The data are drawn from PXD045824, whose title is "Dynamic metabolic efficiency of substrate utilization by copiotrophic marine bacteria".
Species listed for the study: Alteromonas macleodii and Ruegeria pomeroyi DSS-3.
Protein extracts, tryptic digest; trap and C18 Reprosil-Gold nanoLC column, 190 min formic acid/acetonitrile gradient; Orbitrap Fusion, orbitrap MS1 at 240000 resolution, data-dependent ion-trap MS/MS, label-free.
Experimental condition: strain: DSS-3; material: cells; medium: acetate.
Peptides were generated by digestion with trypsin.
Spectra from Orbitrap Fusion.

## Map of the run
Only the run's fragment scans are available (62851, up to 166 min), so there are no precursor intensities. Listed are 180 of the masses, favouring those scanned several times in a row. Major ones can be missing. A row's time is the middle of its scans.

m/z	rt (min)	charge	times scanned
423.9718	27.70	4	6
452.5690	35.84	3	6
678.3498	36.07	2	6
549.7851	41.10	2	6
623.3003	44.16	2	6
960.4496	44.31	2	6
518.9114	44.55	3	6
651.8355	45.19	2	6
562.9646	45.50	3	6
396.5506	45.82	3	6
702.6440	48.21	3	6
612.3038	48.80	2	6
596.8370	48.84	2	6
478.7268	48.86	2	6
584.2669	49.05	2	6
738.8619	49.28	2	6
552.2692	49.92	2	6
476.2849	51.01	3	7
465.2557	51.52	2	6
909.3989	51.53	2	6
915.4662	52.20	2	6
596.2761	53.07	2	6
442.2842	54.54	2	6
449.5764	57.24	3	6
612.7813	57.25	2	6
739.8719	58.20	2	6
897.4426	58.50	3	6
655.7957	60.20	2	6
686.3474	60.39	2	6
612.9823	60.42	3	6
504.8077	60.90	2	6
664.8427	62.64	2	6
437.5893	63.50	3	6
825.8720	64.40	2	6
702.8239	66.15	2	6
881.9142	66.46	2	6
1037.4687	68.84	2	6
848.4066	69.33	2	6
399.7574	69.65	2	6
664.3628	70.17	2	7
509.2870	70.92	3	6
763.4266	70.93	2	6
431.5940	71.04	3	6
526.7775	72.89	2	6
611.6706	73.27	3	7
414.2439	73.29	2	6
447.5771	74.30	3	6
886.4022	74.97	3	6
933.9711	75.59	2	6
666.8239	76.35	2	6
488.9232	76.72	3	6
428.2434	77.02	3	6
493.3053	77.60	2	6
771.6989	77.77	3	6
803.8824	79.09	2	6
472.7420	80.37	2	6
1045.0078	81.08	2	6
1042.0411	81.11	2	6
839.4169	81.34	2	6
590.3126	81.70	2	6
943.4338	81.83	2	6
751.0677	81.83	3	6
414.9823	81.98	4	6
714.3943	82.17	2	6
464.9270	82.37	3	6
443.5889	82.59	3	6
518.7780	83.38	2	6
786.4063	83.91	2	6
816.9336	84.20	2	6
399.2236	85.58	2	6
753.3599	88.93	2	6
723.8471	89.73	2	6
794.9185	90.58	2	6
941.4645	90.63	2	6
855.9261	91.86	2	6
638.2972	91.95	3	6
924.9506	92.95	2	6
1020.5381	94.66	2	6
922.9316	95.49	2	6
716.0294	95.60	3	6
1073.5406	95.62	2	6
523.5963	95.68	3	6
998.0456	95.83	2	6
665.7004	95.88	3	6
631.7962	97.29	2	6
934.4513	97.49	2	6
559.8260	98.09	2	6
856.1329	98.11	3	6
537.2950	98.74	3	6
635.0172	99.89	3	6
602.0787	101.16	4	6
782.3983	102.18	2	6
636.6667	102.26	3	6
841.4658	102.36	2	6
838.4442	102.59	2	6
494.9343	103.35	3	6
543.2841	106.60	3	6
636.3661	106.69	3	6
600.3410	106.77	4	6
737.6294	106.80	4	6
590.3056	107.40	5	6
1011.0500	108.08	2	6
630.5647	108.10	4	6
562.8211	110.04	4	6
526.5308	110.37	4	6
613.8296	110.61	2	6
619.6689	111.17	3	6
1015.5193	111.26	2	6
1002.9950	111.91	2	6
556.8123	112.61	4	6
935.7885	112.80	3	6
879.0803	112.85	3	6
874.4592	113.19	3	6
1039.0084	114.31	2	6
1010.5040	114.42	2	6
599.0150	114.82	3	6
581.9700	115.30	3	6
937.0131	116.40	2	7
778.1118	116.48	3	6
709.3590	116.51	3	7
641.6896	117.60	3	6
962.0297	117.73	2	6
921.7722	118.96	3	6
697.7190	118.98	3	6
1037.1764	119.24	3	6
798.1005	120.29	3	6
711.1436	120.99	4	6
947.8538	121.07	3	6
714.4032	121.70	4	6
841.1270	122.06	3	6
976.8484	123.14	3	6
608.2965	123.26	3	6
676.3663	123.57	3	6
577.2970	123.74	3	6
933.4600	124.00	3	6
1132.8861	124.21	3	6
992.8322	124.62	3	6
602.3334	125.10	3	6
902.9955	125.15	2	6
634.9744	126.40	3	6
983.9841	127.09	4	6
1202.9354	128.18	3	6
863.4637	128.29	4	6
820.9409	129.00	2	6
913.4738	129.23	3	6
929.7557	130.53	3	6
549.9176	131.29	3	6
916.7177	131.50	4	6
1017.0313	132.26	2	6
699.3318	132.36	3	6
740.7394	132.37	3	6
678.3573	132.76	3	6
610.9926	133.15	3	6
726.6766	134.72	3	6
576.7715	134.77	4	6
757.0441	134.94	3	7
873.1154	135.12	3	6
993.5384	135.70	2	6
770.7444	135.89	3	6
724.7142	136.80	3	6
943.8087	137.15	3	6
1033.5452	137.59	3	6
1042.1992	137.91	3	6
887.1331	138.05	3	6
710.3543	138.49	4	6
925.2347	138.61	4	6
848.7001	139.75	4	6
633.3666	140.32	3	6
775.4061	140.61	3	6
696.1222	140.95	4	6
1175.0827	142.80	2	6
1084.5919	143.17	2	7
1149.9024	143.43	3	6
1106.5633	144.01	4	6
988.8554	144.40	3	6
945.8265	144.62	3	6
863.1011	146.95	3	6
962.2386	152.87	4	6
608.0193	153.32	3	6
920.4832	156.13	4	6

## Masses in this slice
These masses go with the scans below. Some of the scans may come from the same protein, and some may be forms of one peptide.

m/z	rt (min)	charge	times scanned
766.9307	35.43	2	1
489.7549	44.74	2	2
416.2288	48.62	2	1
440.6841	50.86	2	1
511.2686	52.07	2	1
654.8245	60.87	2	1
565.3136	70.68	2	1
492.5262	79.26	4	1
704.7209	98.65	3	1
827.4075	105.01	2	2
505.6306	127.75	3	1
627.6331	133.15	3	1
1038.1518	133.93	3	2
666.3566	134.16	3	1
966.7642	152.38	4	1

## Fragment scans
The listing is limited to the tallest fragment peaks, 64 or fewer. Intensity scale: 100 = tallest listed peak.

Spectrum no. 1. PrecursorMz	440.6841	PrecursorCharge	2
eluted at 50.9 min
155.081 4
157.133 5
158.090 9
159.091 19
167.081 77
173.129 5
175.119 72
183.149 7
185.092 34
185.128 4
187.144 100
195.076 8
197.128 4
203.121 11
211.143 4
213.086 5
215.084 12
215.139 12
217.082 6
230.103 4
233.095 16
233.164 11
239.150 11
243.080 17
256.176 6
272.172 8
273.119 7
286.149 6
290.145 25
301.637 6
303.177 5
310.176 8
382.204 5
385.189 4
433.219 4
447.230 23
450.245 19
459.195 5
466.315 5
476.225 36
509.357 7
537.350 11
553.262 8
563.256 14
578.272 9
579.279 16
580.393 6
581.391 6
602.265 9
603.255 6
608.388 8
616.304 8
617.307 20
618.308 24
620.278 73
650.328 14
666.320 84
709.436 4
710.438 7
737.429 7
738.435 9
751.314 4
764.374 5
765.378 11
Peaks accounted for:
175.119 y1 +R
290.145 y2 +D
476.225 y3 +W
563.256 y4 +S
620.278 y5 +G
751.314 y6 +M
158.090 y1-NH3
273.119 y2-NH3
459.195 y3-NH3
602.265 y5-H2O
603.255 y5-NH3
301.637 y5-H2O++
243.080 b2-H2O
233.095 a2
159.091 Imm-W
Proposed peptide: EMGSWDR (prob. 0.99)

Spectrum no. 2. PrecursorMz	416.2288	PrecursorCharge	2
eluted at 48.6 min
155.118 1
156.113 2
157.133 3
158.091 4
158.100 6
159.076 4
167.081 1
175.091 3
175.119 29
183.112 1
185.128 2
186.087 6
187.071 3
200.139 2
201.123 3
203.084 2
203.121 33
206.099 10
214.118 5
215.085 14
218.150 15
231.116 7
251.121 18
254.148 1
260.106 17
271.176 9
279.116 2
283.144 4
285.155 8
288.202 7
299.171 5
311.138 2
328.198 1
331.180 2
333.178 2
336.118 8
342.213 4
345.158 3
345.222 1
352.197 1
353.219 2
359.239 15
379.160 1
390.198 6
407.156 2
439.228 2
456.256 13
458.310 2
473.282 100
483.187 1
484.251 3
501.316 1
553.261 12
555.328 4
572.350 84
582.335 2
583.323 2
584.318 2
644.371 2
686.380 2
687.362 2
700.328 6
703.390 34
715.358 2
Peaks accounted for:
175.119 y1 +R
288.202 y2 +I
359.239 y3 +A
473.282 y4 +N
572.350 y5 +V
703.390 y6 +M
352.197 y6++
260.106 b3 +GAM
158.091 y1-NH3
271.176 y2-NH3
342.213 y3-NH3
456.256 y4-NH3
555.328 y5-NH3
157.133 int AI-CO
175.091 int AM-CO
185.128 int AI
186.087 int NA
203.084 int AM
203.121 int MV-CO
214.118 int VN
231.116 int MV
285.155 int VNA
299.171 int NAI
345.158 int MVN
Proposed peptide: GAMVNAIR (prob. 0.99)
Another precursor seems to contribute: MFYGDAK, charge 2, m/z 416.19; its peaks: y2 218.150, b2 279.116, y3 333.178, y4 390.198, y5 553.261, y6 700.328

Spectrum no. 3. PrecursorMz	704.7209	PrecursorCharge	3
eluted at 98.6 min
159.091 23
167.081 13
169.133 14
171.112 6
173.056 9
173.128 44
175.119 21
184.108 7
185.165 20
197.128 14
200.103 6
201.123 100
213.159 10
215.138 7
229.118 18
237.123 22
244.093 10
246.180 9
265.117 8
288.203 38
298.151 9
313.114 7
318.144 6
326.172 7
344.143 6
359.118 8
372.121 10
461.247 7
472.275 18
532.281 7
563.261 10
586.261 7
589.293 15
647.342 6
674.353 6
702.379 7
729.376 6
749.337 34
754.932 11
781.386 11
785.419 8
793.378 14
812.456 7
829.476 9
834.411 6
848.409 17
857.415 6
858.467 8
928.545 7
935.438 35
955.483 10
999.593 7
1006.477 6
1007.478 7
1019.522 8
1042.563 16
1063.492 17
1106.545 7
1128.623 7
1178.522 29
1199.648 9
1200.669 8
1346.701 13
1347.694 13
Peaks accounted for:
246.180 y2 +VK
472.275 y4 +PE
829.476 y7 +QTK
928.545 y8 +V
1128.623 y10 +EA
754.932 y14++
812.456 y7-NH3
372.121 b3-NH3
781.386 b7-H2O
Proposed peptide: QMELTPVLAEAVQTKPEVK picked at isotope +1 (prob. 0.90)

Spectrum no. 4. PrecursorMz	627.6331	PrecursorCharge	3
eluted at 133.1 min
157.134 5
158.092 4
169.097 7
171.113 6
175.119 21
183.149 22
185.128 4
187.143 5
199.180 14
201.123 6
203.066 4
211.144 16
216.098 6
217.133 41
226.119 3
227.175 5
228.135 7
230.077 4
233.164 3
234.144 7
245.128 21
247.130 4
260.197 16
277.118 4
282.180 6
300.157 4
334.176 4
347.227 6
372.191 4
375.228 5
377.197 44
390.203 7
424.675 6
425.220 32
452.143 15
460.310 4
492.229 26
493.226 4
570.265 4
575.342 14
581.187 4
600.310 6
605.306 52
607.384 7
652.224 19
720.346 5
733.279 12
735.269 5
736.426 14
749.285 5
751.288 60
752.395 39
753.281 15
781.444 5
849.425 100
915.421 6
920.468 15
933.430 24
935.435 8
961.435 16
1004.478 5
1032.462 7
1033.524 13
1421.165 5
Peaks accounted for: nothing assigned
Proposed peptide: unknown

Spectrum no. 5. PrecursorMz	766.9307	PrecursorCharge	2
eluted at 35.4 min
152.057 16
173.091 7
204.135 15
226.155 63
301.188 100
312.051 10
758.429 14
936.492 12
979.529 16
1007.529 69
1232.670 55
Peaks accounted for:
204.135 y2 +GK
301.188 y3 +P
173.091 b2 +AT
936.492 b10
1007.529 b11 +A
1232.670 b13 +PK
979.529 a11
226.155 int PK
Proposed peptide: ATARPEAPAAAPKPGK (prob. 0.90)

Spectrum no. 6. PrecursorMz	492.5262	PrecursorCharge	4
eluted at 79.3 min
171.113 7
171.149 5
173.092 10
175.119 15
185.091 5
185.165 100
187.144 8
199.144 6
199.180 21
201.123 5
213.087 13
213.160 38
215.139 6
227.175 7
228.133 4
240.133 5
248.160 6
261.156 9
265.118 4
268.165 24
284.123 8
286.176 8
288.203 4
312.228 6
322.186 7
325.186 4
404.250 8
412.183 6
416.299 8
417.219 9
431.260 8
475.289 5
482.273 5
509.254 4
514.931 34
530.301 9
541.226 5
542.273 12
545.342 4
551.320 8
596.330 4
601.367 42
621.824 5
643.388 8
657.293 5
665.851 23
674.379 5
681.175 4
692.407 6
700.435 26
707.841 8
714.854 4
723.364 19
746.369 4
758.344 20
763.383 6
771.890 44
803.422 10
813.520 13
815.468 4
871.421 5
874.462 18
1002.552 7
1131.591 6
Peaks accounted for:
416.299 y3 +LRK
545.342 y4 +E
674.379 y5 +E
803.422 y6 +E
874.462 y7 +A
1002.552 y8 +K
1131.591 y9 +E
665.851 y11++ +AQ
723.364 y12++ +D
771.890 y13++ +P
514.931 y13+++
213.160 b2 +LV
312.228 b3 +V
621.824 y10-NH3++
714.854 y12-NH3++
763.383 y13-NH3++
185.165 a2
171.149 int VV-CO
185.091 int PD-CO
199.144 int VV
213.087 int PD
284.123 int PDA
412.183 int PDAQ
541.226 int PDAQE
Proposed peptide: LVVIPDAQEKAEEELRK (prob. 0.99)
Another precursor seems to contribute: GITALIGNAR, charge 2, m/z 493.29; its peaks: b2 171.113, y1 175.119, y4 417.219, y5 530.301, y6 643.388, y8 815.468

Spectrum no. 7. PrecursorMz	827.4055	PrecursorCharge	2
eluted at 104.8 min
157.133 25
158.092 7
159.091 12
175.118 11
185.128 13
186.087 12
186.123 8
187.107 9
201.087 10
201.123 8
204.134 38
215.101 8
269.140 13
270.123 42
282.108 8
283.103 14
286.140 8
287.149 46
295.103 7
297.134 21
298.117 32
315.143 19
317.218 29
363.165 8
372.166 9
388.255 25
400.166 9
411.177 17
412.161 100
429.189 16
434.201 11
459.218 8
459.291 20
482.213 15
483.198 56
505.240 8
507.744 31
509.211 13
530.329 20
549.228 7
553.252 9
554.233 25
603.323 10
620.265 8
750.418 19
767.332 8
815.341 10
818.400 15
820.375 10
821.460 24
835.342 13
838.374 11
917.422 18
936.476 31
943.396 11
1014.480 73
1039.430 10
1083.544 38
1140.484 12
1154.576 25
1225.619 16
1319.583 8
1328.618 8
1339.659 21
Peaks accounted for:
204.134 y2 +GK
317.218 y3 +L
388.255 y4 +A
459.291 y5 +A
530.329 y6 +A
750.418 y8 +GY
936.476 y10 +DA
1083.544 y11 +F
1154.576 y12 +A
1225.619 y13 +A
1339.659 y14 +N
315.143 b2 +QW
429.189 b3 +N
186.123 y2-H2O
187.107 y2-NH3
297.134 b2-H2O
298.117 b2-NH3
411.177 b3-H2O
412.161 b3-NH3
482.213 b4-H2O
483.198 b4-NH3
553.252 b5-H2O
554.233 b5-NH3
815.341 b7-H2O
943.396 b9-H2O
1319.583 b13-H2O
287.149 a2
818.400 prec-H2O++
157.133 int AL-CO
158.092 int NA-CO
185.128 int AL
186.087 int NA
363.165 int AGYA
372.166 int WNA
159.091 Imm-W
Proposed peptide: QWNAAFDAGYAAALGK (prob. 0.99)
Another precursor seems to contribute: DVAEVTGFPEMMDGR, charge 2, m/z 827.37; its peaks: y1 175.118, b2 215.101, b3 286.140, y7 835.342, y9 1039.430, y10 1140.484

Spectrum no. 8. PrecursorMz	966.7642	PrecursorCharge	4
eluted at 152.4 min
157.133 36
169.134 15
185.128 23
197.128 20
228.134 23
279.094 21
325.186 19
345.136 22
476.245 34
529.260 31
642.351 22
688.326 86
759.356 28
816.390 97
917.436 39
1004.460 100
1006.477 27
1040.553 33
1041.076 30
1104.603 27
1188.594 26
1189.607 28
Peaks accounted for:
228.134 b2 +NL
Proposed peptide: NLDTLGEGQDVMLKLTIPSTANLYDVLADHPRVVR (prob. 0.30)

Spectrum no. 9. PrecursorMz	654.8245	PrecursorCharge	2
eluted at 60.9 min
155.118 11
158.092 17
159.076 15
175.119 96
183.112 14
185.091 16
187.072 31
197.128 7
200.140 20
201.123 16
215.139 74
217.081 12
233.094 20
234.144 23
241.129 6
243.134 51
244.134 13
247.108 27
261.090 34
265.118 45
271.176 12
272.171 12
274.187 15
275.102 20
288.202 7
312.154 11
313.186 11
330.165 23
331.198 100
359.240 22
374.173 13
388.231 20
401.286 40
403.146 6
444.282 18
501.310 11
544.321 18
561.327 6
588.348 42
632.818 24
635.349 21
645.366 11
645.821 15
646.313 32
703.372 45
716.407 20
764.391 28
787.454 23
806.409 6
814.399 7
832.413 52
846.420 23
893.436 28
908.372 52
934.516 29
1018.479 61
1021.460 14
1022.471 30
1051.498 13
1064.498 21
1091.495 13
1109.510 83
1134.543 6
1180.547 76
Peaks accounted for:
175.119 y1 +R
288.202 y2 +L
359.240 y3 +A
635.349 y5 +FE
764.391 y6 +E
893.436 y7 +E
1022.471 y8 +E
1109.510 y9 +S
1180.547 y10 +A
200.140 b2 +KA
1134.543 b10
158.092 y1-NH3
271.176 y2-NH3
1091.495 y9-H2O
183.112 b2-NH3
645.821 prec-H2O++
646.313 prec-NH3++
Proposed peptide: KASEEEFEALR (prob. 0.99)
Another precursor seems to contribute: LESMGETDIPSK, charge 2, m/z 653.81; its peaks: y2 234.144, b2 243.134, b3 330.165, y3 331.198, y4 444.282, y8 846.420, y10 1064.498

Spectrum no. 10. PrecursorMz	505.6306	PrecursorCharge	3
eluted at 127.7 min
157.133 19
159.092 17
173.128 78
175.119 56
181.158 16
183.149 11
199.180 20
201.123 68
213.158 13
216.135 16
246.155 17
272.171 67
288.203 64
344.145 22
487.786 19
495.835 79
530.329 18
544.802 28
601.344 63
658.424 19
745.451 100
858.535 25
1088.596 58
Peaks accounted for:
175.119 y1 +R
288.203 y2 +I
530.329 y4 +LE
658.424 y5 +K
745.451 y6 +S
858.535 y7 +L
1088.596 y9 +DD
544.802 y9++
601.344 y10++ +L
201.123 b2 +LS
173.128 a2
216.135 int SK
344.145 int LDD
Proposed peptide: LSLLDDLSKLEIR (prob. 0.99)

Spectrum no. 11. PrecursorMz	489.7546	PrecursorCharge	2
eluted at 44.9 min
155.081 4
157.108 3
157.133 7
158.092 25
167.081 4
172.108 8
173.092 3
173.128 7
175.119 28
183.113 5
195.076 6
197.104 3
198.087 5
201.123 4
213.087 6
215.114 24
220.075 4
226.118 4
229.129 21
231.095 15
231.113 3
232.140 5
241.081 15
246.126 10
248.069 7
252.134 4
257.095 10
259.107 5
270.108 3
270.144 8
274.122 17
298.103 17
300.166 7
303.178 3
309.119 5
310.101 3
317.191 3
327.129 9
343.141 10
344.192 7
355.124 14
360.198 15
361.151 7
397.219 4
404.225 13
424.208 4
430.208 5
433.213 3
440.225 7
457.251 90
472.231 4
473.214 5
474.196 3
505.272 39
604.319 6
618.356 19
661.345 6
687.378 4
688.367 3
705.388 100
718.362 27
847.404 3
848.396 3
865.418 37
Peaks accounted for:
175.119 y1 +R
317.191 y3 +AA
404.225 y4 +S
505.272 y5 +T
618.356 y6 +I
705.388 y7 +S
865.418 y8 +C(cam)
433.213 y8++
274.122 b2 +IC(cam)
361.151 b3 +S
157.108 y1-H2O
158.092 y1-NH3
229.129 y2-NH3
300.166 y3-NH3
687.378 y7-H2O
688.367 y7-NH3
344.192 y7-H2O++
847.404 y8-H2O
848.396 y8-NH3
424.208 y8-H2O++
343.141 b3-H2O
246.126 a2
173.128 int SI-CO
183.113 int SI-H2O
201.123 int SI
220.075 int C(cam)S-CO
248.069 int C(cam)S
Proposed peptide: IC(cam)SITSAAR (prob. 0.99)
Another precursor seems to contribute: EEGGFPGAGR, charge 2, m/z 488.73; its peaks: y2 232.140, y3 303.178, y4 360.198, y5 457.251, y6 604.319, y7 661.345, y8 718.362

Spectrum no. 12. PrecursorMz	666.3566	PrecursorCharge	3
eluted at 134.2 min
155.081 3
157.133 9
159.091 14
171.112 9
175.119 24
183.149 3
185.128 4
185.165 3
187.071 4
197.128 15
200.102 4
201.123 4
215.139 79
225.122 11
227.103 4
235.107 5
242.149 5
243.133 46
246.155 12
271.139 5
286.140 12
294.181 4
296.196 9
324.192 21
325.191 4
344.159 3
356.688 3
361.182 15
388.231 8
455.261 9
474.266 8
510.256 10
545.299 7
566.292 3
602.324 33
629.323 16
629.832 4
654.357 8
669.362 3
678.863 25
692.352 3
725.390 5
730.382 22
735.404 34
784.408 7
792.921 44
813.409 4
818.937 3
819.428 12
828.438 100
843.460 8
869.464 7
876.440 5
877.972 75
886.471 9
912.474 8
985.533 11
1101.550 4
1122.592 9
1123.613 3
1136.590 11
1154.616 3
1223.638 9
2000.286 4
Peaks accounted for:
175.119 y1 +R
361.182 y3 +GE
474.266 y4 +L
545.299 y5 +A
602.324 y6 +G
730.382 y7 +Q
843.460 y8 +L
1101.550 y10 +EE
629.323 y11++ +R
678.863 y12++ +V
735.404 y13++ +I
792.921 y14++ +D
828.438 y15++ +A
877.972 y16++ +V
243.133 b2 +EL
344.159 y3-NH3
356.688 y7-H2O++
784.408 y14-NH3++
819.428 y15-H2O++
869.464 y16-NH3++
225.122 b2-H2O
324.192 b3-H2O
510.256 b5-H2O
1136.590 b10-H2O
215.139 a2
157.133 int AL-CO
171.112 int VA
185.128 int AL
187.071 int AD
242.149 int LQ
286.140 int VAD
Proposed peptide: ELVADIVREELQGALGER (prob. 0.99)

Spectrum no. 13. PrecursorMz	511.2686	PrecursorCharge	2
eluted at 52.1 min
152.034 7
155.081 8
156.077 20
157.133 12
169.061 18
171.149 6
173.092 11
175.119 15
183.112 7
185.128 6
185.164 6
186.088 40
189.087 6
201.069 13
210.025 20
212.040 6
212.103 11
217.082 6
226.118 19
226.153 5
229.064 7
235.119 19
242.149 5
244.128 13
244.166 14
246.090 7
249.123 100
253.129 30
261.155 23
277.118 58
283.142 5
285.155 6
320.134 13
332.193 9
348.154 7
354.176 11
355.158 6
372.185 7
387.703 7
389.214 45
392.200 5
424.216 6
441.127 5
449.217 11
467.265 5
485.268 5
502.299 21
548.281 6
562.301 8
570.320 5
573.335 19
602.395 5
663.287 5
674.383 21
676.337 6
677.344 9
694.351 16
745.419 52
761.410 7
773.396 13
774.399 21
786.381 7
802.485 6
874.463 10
Peaks accounted for:
261.155 y2 +NK
332.193 y3 +A
389.214 y4 +G
502.299 y5 +I
573.335 y6 +A
674.383 y7 +T
745.419 y8 +A
874.463 y9 +E
277.118 b2 +FE
348.154 b3 +A
244.128 y2-NH3
372.185 y4-NH3
485.268 y5-NH3
249.123 a2
155.081 int AT-H2O
157.133 int AI-CO
173.092 int AT
185.128 int AI
186.088 int AN
242.149 int AIG
Proposed peptide: FEATAIGANK (prob. 0.99)

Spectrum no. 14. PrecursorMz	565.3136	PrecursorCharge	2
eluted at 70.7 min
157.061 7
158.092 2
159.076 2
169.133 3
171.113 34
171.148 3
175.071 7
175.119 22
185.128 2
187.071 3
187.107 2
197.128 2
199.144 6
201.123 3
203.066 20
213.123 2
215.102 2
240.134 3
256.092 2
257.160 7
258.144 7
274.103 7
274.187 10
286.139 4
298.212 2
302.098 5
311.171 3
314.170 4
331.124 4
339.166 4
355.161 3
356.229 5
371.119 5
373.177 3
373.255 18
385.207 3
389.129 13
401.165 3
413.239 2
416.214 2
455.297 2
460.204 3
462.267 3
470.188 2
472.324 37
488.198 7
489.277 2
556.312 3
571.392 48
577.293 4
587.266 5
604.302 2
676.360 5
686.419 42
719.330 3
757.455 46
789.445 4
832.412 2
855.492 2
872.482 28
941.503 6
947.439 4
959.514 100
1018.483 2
Peaks accounted for:
175.119 y1 +R
274.187 y2 +V
373.255 y3 +V
472.324 y4 +V
571.392 y5 +V
686.419 y6 +D
757.455 y7 +A
872.482 y8 +D
959.514 y9 +S
171.113 b2 +GI
258.144 b3 +S
158.092 y1-NH3
257.160 y2-NH3
356.229 y3-NH3
455.297 y4-NH3
941.503 y9-H2O
240.134 b3-H2O
355.161 b4-H2O
556.312 prec-H2O++
159.076 int DA-CO
171.148 int VV-CO
175.071 int SD-CO
187.071 int DA
187.107 int DV-CO
199.144 int VV
201.123 int IS
203.066 int SD
215.102 int DV
256.092 int SDA-H2O
274.103 int SDA
286.139 int ADV
298.212 int VVV
302.098 int DAD
314.170 int DVV
385.207 int ADVV
389.129 int SDAD
401.165 int DADV
Proposed peptide: GISDADVVVVR (prob. 0.99)
Another precursor seems to contribute: LADLDDLSNR, charge 2, m/z 566.28; its peaks: b2 185.128, b4 413.239, y4 489.277, y5 604.302, y6 719.330, y7 832.412, y8 947.439, y9 1018.483

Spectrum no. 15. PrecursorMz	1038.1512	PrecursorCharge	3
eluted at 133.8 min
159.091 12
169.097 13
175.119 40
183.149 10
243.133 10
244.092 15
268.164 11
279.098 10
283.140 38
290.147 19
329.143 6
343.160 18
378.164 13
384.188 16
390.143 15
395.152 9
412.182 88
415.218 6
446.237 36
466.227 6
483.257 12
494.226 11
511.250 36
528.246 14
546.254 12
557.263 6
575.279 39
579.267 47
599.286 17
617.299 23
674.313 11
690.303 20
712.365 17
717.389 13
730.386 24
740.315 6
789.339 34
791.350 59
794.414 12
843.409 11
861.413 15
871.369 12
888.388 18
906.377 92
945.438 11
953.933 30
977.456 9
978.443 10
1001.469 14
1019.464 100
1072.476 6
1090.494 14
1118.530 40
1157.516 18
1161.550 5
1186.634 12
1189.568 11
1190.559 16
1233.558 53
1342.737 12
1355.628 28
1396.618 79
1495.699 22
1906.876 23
Peaks accounted for: nothing assigned
Proposed peptide: no reliable match

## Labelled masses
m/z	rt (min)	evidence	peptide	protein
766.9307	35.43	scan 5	ATARPEAPAAAPKPGK	Uncharacterized protein (Q5LU18)
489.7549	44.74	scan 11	IC(cam)SITSAAR	DUF374 domain-containing protein (Q5LVH2)
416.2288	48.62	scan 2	GAMVNAIR	YtoQ family protein (Q5LMS0)
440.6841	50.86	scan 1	EMGSWDR	DUF374 domain-containing protein (Q5LVH2)
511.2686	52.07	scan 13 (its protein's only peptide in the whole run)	FEATAIGANK	Uncharacterized protein (Q5LMJ5) (rests on one peptide)
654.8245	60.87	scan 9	KASEEEFEALR	DUF374 domain-containing protein (Q5LVH2)
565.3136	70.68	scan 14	GISDADVVVVR	YtoQ family protein (Q5LMS0)
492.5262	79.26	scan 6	LVVIPDAQEKAEEELRK	Membrane fusion protein (MFP) family protein (Q5LRX7)
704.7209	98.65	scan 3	QMELTPVLAEAVQTKPEVK picked at isotope +1	Membrane fusion protein (MFP) family protein (Q5LRX7)
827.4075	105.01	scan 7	QWNAAFDAGYAAALGK	YtoQ family protein (Q5LMS0)
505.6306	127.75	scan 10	LSLLDDLSKLEIR	Membrane fusion protein (MFP) family protein (Q5LRX7)
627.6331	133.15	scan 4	unassigned	-
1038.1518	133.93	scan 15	unassigned	-
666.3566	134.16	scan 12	ELVADIVREELQGALGER	Uncharacterized protein (Q5LU18)
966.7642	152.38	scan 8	NLDTLGEGQDVMLKLTIPSTANLYDVLADHPRVVR (only a guess)	-

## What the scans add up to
- Scans 1, 9 and 11: 3 peptides of DUF374 domain-containing protein (SPO0729, Q5LVH2). These scans cover residues 75-83, 166-172 and 197-207 of its 233 residues.
- Scans 2, 7 and 14: 3 peptides of YtoQ family protein (SPO3492, Q5LMS0). These scans cover residues 80-87, 91-101 and 108-123 of its 168 residues.
- Scans 3, 6 and 10: 3 peptides of Membrane fusion protein (MFP) family protein (SPO1994, Q5LRX7). These scans cover residues 122-140, 249-265 and 278-290 of its 437 residues.
- Scans 5 and 12: 2 peptides of Uncharacterized protein (SPO1241, Q5LU18). These scans cover residues 27-42 and 269-286 of its 309 residues.